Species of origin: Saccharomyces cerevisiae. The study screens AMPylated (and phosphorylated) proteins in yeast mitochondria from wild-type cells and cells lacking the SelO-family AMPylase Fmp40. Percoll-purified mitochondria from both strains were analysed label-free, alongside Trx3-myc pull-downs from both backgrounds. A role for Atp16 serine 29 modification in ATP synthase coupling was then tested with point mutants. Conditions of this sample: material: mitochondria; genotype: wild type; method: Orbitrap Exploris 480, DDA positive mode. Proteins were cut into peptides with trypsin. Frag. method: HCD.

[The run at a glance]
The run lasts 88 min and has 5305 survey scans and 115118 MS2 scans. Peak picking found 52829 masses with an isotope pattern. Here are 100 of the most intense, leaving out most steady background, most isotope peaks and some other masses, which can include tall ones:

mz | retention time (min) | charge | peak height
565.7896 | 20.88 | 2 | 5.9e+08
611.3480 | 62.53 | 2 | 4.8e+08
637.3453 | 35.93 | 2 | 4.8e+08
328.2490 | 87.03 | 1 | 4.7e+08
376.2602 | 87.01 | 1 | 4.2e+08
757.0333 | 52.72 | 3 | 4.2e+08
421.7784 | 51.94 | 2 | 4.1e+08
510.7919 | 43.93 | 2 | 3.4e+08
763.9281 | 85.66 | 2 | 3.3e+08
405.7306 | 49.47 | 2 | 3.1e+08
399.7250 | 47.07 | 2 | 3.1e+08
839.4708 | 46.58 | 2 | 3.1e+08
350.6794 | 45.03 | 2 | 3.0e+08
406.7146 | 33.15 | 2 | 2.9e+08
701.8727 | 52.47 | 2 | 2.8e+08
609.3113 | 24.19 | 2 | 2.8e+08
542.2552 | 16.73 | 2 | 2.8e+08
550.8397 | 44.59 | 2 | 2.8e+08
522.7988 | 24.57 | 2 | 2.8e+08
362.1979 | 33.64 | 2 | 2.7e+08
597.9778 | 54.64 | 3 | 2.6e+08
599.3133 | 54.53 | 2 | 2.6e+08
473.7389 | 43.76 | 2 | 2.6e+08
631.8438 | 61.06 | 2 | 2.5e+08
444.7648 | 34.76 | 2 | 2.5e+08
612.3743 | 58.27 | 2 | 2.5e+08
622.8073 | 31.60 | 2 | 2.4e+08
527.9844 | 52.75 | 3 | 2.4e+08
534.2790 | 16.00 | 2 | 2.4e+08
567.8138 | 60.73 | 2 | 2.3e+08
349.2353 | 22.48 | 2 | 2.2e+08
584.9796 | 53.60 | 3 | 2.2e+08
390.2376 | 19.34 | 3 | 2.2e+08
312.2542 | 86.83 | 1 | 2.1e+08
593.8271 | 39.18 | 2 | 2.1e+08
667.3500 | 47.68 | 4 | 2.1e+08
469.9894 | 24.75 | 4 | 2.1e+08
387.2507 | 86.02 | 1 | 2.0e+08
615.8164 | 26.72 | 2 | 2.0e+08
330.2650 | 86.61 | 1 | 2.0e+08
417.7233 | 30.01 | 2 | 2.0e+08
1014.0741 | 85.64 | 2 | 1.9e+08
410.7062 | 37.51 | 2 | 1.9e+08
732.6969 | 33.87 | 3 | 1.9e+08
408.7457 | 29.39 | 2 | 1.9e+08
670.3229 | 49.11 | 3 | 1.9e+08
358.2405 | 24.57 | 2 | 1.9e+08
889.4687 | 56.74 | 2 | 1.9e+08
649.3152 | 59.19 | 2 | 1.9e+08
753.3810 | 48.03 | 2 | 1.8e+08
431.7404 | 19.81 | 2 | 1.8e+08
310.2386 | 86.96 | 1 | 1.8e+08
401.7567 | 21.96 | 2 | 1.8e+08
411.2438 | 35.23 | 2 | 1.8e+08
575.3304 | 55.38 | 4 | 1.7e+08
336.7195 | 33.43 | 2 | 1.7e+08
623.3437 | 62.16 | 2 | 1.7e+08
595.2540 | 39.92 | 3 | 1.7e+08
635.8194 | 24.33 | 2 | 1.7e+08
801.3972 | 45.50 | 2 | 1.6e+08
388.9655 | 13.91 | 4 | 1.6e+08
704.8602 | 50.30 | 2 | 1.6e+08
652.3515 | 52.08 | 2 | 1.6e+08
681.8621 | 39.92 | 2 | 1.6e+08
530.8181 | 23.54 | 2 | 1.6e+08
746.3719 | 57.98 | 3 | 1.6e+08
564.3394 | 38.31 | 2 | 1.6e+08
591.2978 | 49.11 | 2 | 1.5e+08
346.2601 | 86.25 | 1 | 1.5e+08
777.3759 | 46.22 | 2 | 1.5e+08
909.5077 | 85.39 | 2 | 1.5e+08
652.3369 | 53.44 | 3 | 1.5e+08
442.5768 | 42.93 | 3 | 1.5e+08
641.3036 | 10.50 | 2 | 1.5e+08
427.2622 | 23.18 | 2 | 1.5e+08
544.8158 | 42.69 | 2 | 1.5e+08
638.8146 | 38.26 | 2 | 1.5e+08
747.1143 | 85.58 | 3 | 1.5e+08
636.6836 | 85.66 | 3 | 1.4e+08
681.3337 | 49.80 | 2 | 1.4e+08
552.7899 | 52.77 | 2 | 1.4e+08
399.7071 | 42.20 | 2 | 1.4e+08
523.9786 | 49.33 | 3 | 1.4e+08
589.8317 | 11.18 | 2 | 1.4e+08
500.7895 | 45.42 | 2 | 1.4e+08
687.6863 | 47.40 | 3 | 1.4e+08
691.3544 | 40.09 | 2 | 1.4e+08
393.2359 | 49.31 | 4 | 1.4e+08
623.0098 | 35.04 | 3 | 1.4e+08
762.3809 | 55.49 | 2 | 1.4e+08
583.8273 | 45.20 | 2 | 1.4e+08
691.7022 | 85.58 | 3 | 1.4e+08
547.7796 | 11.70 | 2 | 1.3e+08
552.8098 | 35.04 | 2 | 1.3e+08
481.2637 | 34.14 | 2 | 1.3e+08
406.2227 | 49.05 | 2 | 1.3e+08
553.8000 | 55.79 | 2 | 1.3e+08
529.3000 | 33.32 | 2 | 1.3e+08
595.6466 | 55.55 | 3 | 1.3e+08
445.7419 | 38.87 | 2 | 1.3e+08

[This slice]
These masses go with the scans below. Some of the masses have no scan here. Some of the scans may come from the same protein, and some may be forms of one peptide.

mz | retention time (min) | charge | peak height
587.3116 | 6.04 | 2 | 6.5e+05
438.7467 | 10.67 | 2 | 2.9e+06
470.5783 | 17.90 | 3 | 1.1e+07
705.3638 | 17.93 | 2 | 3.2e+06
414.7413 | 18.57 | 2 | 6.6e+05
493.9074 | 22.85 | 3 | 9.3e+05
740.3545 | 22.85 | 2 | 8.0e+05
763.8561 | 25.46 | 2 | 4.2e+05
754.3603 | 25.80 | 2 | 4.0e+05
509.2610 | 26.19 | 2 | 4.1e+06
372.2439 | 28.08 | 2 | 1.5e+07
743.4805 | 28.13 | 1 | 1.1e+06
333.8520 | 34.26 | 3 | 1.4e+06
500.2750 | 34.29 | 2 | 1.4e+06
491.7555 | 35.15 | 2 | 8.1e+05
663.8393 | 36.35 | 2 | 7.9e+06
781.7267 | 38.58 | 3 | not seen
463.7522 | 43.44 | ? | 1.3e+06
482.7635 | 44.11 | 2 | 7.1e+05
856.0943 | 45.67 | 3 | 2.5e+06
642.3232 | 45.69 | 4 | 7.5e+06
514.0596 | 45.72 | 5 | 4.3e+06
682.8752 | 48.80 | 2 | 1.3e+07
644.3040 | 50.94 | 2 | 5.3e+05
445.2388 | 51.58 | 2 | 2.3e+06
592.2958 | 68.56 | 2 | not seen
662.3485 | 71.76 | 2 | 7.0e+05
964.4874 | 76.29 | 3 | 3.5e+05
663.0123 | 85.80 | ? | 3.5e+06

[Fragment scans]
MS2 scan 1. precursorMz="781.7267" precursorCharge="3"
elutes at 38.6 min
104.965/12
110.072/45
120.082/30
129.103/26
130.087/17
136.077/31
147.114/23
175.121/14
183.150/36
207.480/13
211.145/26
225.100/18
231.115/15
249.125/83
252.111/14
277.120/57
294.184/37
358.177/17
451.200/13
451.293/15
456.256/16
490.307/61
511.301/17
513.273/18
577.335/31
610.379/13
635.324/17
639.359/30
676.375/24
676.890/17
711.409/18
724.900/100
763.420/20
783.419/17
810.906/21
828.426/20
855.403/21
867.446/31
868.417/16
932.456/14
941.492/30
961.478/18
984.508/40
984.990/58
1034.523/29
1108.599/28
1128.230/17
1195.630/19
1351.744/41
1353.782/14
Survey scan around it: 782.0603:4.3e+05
Annotated peaks:
147.114 → y1
511.301 → y4
610.379 → y5
711.409 → y6
1108.599 → y9
1195.630 → y10
810.906 → y14^2
867.446 → y15^2
984.508 → y17^2
277.120 → b2
129.103 → y1-H2O
130.087 → y1-NH3
932.456 → y16-NH3^2
358.177 → b3-H2O
249.125 → a2
110.072 → imm H
120.082 → imm F
136.077 → imm Y
Potential peptides:
#1 EFVSFLNSSHSPYHTVHNIK (0.99)
Protein: Aspartyl aminopeptidase 4 (APE4, P38821)

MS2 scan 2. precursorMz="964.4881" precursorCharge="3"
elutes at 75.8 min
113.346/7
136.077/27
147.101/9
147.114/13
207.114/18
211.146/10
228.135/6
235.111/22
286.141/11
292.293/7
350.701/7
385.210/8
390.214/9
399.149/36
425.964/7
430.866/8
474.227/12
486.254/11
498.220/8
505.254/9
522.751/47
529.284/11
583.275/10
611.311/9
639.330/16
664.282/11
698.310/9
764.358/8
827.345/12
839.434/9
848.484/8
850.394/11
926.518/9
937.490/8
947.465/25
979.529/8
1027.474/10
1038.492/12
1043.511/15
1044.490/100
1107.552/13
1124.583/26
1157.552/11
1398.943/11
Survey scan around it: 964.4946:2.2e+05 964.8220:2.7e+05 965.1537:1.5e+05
Annotated peaks:
147.114 → y1
664.282 → y6
850.394 → y8
474.227 → y9^2
1044.490 → y10
522.751 → y10^2
1157.552 → y11
286.141 → b3
385.210 → b4
486.254 → b5
1124.583 → b10
1027.474 → y10-NH3
1107.552 → b10-NH3
211.146 → PI internal
228.135 → IN internal
498.220 → PADDV internal
583.275 → PPSVSN[Deamidated] internal
611.311 → PADDVI internal
639.330 → PINWQ internal
Potential peptides:
#1 EGVVTPINWQPADDVIIPPSVSN[Deamidated]DEAK (0.75)
Protein: Peroxiredoxin PRX1, mitochondrial (PRX1, P34227), if the peptide is right

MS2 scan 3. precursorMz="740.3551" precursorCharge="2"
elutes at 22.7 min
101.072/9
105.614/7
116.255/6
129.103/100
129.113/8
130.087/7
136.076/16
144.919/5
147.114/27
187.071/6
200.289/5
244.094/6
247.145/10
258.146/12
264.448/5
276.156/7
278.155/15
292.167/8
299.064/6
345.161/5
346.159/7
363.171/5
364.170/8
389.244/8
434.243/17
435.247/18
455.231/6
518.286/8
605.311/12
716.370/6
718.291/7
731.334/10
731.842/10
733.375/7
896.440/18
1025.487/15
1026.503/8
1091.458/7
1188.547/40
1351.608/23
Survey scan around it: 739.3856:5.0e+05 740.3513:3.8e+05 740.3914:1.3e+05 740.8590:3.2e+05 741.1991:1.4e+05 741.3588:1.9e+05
Annotated peaks:
147.114 → y1
276.156 → y2
389.244 → y3
518.286 → y4
605.311 → y5
733.375 → y6
896.440 → y7
1025.487 → y8
1188.547 → y9
1351.608 → y10
292.167 → b2
455.231 → b3
129.103 → y1-H2O
130.087 → y1-NH3
258.146 → y2-H2O
731.842 → p-NH3^2
101.072 → imm Q
136.076 → imm Y
Potential peptides:
#1 KYYEYQSELEK (0.99)
Protein: Large ribosomal subunit protein mL46 (MRPL17, P36528)

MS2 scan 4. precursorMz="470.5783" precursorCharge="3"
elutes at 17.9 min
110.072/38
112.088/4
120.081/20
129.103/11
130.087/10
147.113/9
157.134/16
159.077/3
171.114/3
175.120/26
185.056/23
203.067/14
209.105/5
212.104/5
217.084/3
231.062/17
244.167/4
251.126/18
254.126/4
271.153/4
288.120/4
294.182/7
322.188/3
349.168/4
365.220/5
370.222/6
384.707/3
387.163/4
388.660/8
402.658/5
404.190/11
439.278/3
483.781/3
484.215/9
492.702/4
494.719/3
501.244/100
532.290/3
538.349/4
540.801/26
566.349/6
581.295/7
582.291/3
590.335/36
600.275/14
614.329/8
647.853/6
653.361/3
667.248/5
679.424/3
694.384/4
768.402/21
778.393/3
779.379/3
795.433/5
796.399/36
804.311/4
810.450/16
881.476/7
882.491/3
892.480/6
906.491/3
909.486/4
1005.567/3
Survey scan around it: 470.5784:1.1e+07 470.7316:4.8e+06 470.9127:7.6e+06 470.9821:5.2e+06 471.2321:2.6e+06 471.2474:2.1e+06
Annotated peaks:
175.120 → y1
404.190 → y3
501.244 → y4
251.126 → y4^2
614.329 → y5
810.450 → y7
483.781 → y8^2
540.801 → y9^2
590.335 → y10^2
647.853 → y11^2
231.062 → b2
600.275 → b5
349.168 → b6^2
796.399 → b7
909.486 → b8
387.163 → y3-NH3
484.215 → y4-NH3
532.290 → y9-NH3^2
778.393 → b7-H2O
203.067 → a2
768.402 → a7
212.104 → PN internal
271.153 → NR internal
370.222 → VNR internal
112.088 → imm R-NH3
Potential peptides:
#1 DDVNRPVIPNDR (0.99)
Protein: Large ribosomal subunit protein mL46 (MRPL17, P36528)

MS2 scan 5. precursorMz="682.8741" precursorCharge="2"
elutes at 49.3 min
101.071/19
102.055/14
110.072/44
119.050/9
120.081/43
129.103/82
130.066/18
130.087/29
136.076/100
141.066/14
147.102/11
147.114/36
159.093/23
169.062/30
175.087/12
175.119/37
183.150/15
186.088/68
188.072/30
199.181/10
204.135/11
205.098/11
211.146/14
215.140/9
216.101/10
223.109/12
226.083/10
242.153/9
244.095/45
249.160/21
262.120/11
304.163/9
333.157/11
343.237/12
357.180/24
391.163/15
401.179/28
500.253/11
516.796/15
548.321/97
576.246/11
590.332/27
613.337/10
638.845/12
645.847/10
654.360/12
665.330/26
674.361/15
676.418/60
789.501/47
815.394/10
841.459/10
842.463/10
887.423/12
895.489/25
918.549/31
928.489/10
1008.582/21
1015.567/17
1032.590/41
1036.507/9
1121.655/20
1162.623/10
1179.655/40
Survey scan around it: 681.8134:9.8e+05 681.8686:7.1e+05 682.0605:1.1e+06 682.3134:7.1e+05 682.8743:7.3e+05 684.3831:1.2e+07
Annotated peaks:
175.119 → y1
548.321 → y4
676.418 → y5
789.501 → y6
918.549 → y7
1032.590 → y8
516.796 → y8^2
1179.655 → y9
590.332 → y9^2
654.360 → y10^2
186.088 → b2
333.157 → b3
576.246 → b5
1015.567 → y8-NH3
1162.623 → y9-NH3
645.847 → y10-NH3^2
169.062 → b2-NH3
674.361 → p-NH3^2
216.101 → NE-CO internal
226.083 → NE-H2O internal
244.095 → NE internal
262.120 → FN internal
357.180 → NEI internal
391.163 → FNE internal
101.071 → imm Q
102.055 → imm E
120.081 → imm F
136.076 → imm Y
Potential peptides:
#1 GQFNEIKPYLR (0.99)
Protein: Peroxiredoxin PRX1, mitochondrial (PRX1, P34227)

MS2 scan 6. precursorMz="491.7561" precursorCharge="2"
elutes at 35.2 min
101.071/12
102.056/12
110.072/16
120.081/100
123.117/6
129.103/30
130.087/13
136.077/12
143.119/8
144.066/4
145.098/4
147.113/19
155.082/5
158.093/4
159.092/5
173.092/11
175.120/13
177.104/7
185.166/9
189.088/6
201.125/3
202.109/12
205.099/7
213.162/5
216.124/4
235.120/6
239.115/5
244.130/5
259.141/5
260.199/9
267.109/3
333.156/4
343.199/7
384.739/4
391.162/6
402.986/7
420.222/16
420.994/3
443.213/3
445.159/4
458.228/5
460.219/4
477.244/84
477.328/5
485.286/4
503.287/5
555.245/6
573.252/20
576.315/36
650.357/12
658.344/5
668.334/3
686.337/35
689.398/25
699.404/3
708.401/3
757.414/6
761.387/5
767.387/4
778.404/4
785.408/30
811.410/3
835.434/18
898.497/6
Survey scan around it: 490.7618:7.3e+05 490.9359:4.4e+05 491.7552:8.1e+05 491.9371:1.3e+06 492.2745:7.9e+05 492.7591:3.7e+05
Annotated peaks:
147.113 → y1
260.199 → y2
503.287 → y4
650.357 → y5
778.404 → y6
835.434 → y7
205.099 → b2
333.156 → b3
129.103 → y1-H2O
130.087 → y1-NH3
761.387 → y6-NH3
177.104 → a2
391.162 → FNE internal
101.071 → imm Q
102.056 → imm E
120.081 → imm F
Potential peptides:
#1 FGQFNEIK (0.99)
Protein: Peroxiredoxin PRX1, mitochondrial (PRX1, P34227)

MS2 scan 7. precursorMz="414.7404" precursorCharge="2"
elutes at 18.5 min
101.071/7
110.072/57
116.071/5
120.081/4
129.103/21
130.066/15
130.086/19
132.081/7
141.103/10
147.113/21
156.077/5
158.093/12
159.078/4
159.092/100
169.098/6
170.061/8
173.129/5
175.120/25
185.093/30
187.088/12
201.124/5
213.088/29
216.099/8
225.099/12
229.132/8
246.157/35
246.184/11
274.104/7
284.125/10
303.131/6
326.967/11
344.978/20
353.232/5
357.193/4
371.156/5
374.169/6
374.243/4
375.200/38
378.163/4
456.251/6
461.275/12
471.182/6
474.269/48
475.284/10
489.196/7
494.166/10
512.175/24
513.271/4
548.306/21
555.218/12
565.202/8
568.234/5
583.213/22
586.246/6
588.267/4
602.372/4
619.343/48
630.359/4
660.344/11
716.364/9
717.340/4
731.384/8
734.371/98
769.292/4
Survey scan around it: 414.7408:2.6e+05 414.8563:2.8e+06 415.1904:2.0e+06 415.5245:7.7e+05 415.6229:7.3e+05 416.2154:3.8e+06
Annotated peaks:
147.113 → y1
374.243 → y3
129.103 → y1-H2O
130.086 → y1-NH3
110.072 → imm H
120.081 → imm F
Potential peptides:
#1 HGFILNK (0.80)
Protein: MIOREX complex component 1 (MRX1, P40050), if the peptide is right

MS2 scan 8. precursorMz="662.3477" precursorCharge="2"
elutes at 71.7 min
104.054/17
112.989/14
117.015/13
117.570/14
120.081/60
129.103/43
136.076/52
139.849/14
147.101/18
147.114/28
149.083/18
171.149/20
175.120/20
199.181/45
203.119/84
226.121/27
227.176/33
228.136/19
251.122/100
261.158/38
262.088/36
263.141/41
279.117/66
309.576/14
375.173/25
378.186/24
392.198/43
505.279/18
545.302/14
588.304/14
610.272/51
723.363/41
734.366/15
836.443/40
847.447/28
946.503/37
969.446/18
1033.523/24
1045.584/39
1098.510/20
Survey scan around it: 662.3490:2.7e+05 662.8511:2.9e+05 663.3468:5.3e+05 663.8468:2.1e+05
Annotated peaks:
147.114 → y1
261.158 → y2
392.198 → y3
505.279 → y4
847.447 → y7
946.503 → y8
1045.584 → y9
279.117 → b2
378.186 → b3
129.103 → y1-H2O
375.173 → y3-NH3
251.122 → a2
228.136 → LN internal
104.054 → imm M
120.081 → imm F
Potential peptides:
#1 FMVVLNDLMNK (0.98)
Protein: MIOREX complex component 1 (MRX1, P40050)

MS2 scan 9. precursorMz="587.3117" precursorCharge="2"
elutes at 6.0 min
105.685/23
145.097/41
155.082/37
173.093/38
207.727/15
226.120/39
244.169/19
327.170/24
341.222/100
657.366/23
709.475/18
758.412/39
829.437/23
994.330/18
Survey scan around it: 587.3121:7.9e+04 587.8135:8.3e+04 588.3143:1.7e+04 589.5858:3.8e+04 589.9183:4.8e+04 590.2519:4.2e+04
Annotated peaks:
244.169 → y2
341.222 → y3
657.366 → y7
758.412 → y8
829.437 → y9
173.093 → b2
155.082 → b2-H2O
226.120 → b3-H2O
327.170 → b4-H2O
145.097 → a2
Potential peptides:
#1 ATATATASSAPPK (0.99)
Protein: Large ribosomal subunit protein mL46 (MRPL17, P36528)

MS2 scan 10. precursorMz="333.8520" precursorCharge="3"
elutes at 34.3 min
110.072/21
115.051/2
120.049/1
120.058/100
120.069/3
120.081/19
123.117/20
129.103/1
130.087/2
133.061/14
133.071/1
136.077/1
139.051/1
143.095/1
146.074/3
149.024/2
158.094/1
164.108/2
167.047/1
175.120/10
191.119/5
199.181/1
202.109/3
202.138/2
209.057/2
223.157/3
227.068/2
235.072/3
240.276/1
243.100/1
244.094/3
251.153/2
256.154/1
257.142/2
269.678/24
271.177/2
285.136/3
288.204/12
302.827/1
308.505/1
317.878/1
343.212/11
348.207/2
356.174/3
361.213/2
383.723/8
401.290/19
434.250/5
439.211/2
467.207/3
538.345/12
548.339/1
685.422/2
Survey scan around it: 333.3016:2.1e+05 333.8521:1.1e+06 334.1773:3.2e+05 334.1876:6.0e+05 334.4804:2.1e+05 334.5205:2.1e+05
Annotated peaks:
175.120 → y1
288.204 → y2
401.290 → y3
538.345 → y4
269.678 → y4^2
685.422 → y5
343.212 → y5^2
244.094 → b2
158.094 → y1-NH3
271.177 → y2-NH3
434.250 → y7-NH3^2
227.068 → b2-NH3
223.157 → HI-CO internal
251.153 → HI internal
257.142 → FH-CO internal
285.136 → FH internal
356.174 → AFH internal
110.072 → imm H
120.081 → imm F
Potential peptides:
#1 DQAFHILR (0.99)
Protein: MIOREX complex component 1 (MRX1, P40050)

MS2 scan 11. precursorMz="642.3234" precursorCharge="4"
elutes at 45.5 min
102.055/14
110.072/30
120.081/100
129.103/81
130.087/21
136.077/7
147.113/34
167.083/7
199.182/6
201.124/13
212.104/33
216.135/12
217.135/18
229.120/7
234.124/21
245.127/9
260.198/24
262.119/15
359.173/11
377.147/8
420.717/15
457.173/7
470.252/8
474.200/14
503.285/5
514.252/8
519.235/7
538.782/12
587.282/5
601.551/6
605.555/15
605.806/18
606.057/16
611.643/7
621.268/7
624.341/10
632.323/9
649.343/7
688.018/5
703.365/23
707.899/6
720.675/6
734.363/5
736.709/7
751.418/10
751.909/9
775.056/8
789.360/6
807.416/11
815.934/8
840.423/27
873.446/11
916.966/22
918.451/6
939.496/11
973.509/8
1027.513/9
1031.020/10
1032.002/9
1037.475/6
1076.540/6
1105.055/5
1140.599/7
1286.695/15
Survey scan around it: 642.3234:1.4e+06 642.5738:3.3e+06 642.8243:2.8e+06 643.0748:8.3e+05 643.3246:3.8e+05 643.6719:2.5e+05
Annotated peaks:
147.113 → y1
260.198 → y2
503.285 → y4
632.323 → y5
703.365 → y6
840.423 → y7
420.717 → y7^2
939.496 → y8
470.252 → y8^2
1076.540 → y9
538.782 → y9^2
1286.695 → y11
707.899 → y12^2
751.418 → y13^2
815.934 → y14^2
873.446 → y15^2
916.966 → y16^2
611.643 → y16^3
973.509 → y17^2
649.343 → y17^3
1031.020 → y18^2
736.709 → y19^3
605.555 → y21^4
245.127 → b2
359.173 → b3
621.268 → b5
734.363 → b6
129.103 → y1-H2O
130.087 → y1-NH3
807.416 → y14-NH3^2
217.135 → a2
201.124 → LS internal
212.104 → PN internal
216.135 → SK internal
229.120 → DL internal
234.124 → NF-CO internal
262.119 → NF internal
377.147 → NFD internal
474.200 → PNFD internal
587.282 → PNFDL internal
102.055 → imm E
110.072 → imm H
120.081 → imm F
605.806 → y21^4 13C
606.057 → y21^4 13C2
Potential peptides:
#1 FPNFDLSDESKPLHVHAENELK (0.99)
Protein: Large ribosomal subunit protein mL46 (MRPL17, P36528)

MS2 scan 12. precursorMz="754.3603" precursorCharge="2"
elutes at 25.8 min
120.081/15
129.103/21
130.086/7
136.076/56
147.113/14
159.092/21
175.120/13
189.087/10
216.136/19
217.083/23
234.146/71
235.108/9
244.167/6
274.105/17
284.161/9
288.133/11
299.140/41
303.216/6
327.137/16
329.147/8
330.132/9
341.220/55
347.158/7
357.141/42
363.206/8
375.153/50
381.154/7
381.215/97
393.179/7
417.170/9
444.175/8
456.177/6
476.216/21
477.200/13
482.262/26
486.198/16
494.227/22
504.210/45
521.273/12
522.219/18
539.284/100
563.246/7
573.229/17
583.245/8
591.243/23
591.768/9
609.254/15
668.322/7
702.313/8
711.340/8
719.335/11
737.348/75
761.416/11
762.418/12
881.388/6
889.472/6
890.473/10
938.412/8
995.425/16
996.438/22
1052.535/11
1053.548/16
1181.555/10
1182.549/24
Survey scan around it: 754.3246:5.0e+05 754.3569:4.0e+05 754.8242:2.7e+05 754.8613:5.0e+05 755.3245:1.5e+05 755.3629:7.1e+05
Annotated peaks:
175.120 → y1
303.216 → y2
761.416 → y6
381.215 → y6^2
889.472 → y7
1052.535 → y8
327.137 → b2
456.177 → b3
299.140 → a2
136.076 → imm Y
Potential peptides:
#1 YYEYQSELEKR (0.99)
Protein: Large ribosomal subunit protein mL46 (MRPL17, P36528)

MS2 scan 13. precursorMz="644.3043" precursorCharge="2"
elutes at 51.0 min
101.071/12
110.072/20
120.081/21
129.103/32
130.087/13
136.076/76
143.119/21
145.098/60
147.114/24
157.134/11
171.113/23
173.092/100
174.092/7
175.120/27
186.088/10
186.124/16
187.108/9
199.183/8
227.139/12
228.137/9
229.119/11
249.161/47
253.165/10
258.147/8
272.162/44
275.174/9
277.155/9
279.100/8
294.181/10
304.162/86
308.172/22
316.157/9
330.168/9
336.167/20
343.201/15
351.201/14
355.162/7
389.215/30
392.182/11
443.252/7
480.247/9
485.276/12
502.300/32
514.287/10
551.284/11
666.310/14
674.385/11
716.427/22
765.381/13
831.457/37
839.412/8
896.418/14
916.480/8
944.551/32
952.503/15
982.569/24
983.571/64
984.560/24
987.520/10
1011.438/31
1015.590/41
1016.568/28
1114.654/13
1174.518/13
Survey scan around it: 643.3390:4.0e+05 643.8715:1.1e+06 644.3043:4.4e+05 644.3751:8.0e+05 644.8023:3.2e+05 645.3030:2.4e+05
Annotated peaks:
147.114 → y1
294.181 → y2
351.201 → y3
480.247 → y4
551.284 → y5
666.310 → y6
765.381 → y7
896.418 → y8
1011.438 → y9
1174.518 → y10
277.155 → b2
392.182 → b3
129.103 → y1-H2O
130.087 → y1-NH3
249.161 → a2
120.081 → imm F
136.076 → imm Y
Potential peptides:
#1 LYDMVDAEGFK (0.99)
Protein: Peroxiredoxin PRX1, mitochondrial (PRX1, P34227)

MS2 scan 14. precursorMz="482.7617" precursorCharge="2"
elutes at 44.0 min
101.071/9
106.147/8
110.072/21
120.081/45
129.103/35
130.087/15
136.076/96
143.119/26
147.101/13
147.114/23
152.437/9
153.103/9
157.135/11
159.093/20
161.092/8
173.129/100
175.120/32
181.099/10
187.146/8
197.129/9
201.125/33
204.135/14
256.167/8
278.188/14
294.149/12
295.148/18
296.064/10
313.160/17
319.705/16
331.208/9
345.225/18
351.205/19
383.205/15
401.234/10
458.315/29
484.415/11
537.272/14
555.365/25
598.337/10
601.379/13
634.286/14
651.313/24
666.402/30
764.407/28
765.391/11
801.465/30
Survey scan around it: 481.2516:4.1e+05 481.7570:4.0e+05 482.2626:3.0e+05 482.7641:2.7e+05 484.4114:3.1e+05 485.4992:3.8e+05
Annotated peaks:
147.114 → y1
204.135 → y2
351.205 → y3
537.272 → y5
651.313 → y6
764.407 → y7
201.125 → b2
129.103 → y1-H2O
130.087 → y1-NH3
634.286 → y6-NH3
173.129 → a2
120.081 → imm F
Potential peptides:
#1 SLLNGEFGK (0.99)
Protein: MIOREX complex component 1 (MRX1, P40050)

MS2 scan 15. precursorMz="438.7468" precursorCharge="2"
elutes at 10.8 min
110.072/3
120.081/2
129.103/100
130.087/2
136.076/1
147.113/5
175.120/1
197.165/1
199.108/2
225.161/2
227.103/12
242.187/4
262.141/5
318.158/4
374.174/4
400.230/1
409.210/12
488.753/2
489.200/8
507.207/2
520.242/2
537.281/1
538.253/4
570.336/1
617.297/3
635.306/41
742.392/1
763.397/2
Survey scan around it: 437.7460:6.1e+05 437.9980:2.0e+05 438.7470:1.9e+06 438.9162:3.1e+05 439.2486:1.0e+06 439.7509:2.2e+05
Annotated peaks:
147.113 → y1
262.141 → y2
409.210 → y3
538.253 → y4
635.306 → y5
318.158 → y5^2
763.397 → y6
242.187 → b2
129.103 → y1-H2O
130.087 → y1-NH3
520.242 → y4-H2O
617.297 → y5-H2O
225.161 → b2-NH3
374.174 → PEF internal
489.200 → PEFD internal
120.081 → imm F
Potential peptides:
#1 LKPEFDK (0.99)
Protein: Peroxiredoxin PRX1, mitochondrial (PRX1, P34227)

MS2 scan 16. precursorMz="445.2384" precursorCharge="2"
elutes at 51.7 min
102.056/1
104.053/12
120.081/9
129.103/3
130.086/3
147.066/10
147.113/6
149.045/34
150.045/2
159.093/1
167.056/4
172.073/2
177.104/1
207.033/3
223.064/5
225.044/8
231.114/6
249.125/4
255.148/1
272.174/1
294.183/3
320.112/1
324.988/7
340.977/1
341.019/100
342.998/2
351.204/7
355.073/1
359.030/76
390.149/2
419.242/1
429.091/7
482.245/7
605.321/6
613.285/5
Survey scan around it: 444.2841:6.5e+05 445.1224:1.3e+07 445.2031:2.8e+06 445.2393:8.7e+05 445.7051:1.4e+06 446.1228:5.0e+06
Annotated peaks:
272.174 → y2
419.242 → y3
605.321 → y4
172.073 → b2
255.148 → y2-NH3
120.081 → imm F
159.093 → imm W
Potential peptides:
#1 NGIWFPR (0.90)
Protein: Large ribosomal subunit protein mL46 (MRPL17, P36528)

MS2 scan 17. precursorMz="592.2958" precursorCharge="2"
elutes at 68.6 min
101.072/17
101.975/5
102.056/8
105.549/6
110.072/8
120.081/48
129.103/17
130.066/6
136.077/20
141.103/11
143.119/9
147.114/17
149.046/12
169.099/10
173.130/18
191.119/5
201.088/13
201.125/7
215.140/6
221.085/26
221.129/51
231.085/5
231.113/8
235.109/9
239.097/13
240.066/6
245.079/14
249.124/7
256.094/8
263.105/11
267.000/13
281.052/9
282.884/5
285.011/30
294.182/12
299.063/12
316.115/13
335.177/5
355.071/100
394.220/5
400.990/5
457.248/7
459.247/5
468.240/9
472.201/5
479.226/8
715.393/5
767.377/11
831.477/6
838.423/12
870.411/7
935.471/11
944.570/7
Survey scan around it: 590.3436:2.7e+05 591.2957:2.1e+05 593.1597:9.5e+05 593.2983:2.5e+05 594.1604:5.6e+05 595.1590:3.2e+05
Annotated peaks:
147.114 → y1
294.182 → y2
457.248 → y3
767.377 → y5
838.423 → y6
935.471 → y7
468.240 → y7^2
249.124 → b2
129.103 → y1-H2O
231.113 → b2-H2O
221.129 → a2
120.081 → imm F
136.077 → imm Y
Potential peptides:
#1 TFPAYFYFK (0.99)
Protein: Large ribosomal subunit protein mL46 (MRPL17, P36528)

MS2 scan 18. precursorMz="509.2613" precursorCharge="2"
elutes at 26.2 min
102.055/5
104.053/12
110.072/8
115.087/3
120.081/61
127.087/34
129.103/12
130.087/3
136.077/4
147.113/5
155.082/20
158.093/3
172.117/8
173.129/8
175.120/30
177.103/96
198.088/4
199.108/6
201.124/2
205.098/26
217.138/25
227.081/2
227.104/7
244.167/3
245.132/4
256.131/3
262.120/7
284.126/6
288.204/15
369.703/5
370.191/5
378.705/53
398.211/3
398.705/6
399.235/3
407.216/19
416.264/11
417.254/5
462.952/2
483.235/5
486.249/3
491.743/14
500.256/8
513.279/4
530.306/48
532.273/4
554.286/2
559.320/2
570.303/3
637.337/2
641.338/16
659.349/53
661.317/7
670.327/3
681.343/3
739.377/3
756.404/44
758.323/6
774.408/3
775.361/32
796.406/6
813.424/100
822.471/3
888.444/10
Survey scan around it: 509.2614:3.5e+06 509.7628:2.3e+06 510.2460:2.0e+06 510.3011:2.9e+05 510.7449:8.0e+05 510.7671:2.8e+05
Annotated peaks:
175.120 → y1
288.204 → y2
416.264 → y3
530.306 → y4
659.349 → y5
756.404 → y6
378.705 → y6^2
813.424 → y7
407.216 → y7^2
205.098 → b2
262.120 → b3
158.093 → y1-NH3
399.235 → y3-NH3
513.279 → y4-NH3
641.338 → y5-H2O
739.377 → y6-NH3
369.703 → y6-H2O^2
370.191 → y6-NH3^2
398.211 → y7-H2O^2
398.705 → y7-NH3^2
177.103 → a2
500.256 → p-H2O^2
127.087 → GP-CO internal
155.082 → GP internal
199.108 → PE-CO internal
227.104 → PE internal
284.126 → GPE internal
102.055 → imm E
120.081 → imm F
Potential peptides:
#1 GFGPENQLR (0.99)
Protein: Mitochondrial import inner membrane translocase subunit TIM12 (TIM12, P32830)

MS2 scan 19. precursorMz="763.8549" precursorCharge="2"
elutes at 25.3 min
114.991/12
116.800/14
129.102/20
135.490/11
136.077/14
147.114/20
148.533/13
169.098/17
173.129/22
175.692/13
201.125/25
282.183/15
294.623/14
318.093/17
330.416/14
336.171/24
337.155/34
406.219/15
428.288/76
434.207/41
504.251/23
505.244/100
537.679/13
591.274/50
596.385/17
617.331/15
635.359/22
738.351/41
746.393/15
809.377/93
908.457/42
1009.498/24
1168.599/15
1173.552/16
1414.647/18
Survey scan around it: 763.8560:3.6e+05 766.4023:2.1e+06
Annotated peaks:
147.114 → y1
504.251 → y4
591.274 → y5
738.351 → y6
809.377 → y7
908.457 → y8
1009.498 → y9
505.244 → y9^2
201.125 → b2
129.102 → y1-H2O
173.129 → a2
318.093 → SDD internal
Potential peptides:
#1 LSDDSTVAFSN[Deamidated]NQK (0.50)
#2 LSDDSTVAFSNN[Deamidated]QK (0.35)
#3 LSDDSTVAFSNNQ[Deamidated]K (0.10)
The doubt is over which residue is modified.
Protein: Large ribosomal subunit protein mL46 (MRPL17, P36528)

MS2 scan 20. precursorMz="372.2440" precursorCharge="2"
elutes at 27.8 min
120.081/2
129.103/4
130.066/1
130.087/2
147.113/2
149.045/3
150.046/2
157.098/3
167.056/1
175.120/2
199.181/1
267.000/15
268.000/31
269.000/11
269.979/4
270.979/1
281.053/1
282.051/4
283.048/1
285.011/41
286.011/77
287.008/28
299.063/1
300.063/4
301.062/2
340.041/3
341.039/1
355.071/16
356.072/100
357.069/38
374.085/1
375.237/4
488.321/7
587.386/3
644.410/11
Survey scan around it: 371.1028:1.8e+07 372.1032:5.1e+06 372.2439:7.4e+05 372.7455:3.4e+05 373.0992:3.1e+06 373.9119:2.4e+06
Annotated peaks:
175.120 → y1
375.237 → y3
488.321 → y4
587.386 → y5
644.410 → y6
157.098 → b2
129.103 → a2
Potential peptides:
#1 VGVLLSR (0.90)
Protein: Large ribosomal subunit protein mL46 (MRPL17, P36528) (or a close relative)

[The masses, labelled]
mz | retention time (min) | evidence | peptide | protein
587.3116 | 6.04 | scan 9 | ATATATASSAPPK | MRPL17
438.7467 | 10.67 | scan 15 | LKPEFDK | PRX1
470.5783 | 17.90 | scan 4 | DDVNRPVIPNDR | MRPL17
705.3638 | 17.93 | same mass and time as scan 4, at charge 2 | DDVNRPVIPNDR | MRPL17
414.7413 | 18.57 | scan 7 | HGFILNK (uncertain) | MRX1, if the peptide is right
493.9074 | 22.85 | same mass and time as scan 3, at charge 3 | KYYEYQSELEK | MRPL17
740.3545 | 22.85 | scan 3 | KYYEYQSELEK | MRPL17
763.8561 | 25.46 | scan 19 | LSDDSTVAFSN[Deamidated]NQK (site uncertain) | MRPL17
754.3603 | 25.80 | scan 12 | YYEYQSELEKR | MRPL17
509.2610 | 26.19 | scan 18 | GFGPENQLR | TIM12
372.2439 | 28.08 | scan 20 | VGVLLSR | MRPL17 (or a close relative)
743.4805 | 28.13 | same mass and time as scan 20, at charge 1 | VGVLLSR | MRPL17 (or a close relative)
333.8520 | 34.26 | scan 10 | DQAFHILR | MRX1
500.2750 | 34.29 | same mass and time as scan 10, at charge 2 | DQAFHILR | MRX1
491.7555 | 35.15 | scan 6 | FGQFNEIK | PRX1
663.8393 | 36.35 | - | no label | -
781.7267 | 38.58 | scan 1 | EFVSFLNSSHSPYHTVHNIK | APE4
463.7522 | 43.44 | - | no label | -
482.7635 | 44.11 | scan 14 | SLLNGEFGK | MRX1
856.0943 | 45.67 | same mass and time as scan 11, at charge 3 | FPNFDLSDESKPLHVHAENELK | MRPL17
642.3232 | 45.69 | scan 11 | FPNFDLSDESKPLHVHAENELK | MRPL17
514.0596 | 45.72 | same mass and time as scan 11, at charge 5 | FPNFDLSDESKPLHVHAENELK | MRPL17
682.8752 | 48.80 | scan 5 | GQFNEIKPYLR | PRX1
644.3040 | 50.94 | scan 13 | LYDMVDAEGFK | PRX1
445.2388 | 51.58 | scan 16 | NGIWFPR | MRPL17
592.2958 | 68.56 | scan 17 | TFPAYFYFK | MRPL17
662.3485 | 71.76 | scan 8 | FMVVLNDLMNK | MRX1
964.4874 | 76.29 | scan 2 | EGVVTPINWQPADDVIIPPSVSN[Deamidated]DEAK (uncertain) | PRX1, if the peptide is right
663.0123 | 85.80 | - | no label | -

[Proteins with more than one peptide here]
- Scans 3, 4, 9, 11, 12, 16, 17, 19 and 20: 9 peptides of Large ribosomal subunit protein mL46 (MRPL17, P36528). These scans cover residues 12-24, 27-33, 47-58, 62-70, 91-97, 116-129, 134-145 and 179-200 of its 281 residues. 1 of the peptides could also come from a close relative.
- Scans 5, 6, 13 and 15: 4 peptides of Peroxiredoxin PRX1, mitochondrial (PRX1, P34227). These scans cover residues 101-107, 154-164 and 245-256 of its 261 residues. Scan 2 may belong here too.
- Scans 8, 10 and 14: 3 peptides of MIOREX complex component 1 (MRX1, P40050). These scans cover residues 111-118, 327-337 and 576-584 of its 688 residues. Scan 7 may belong here too.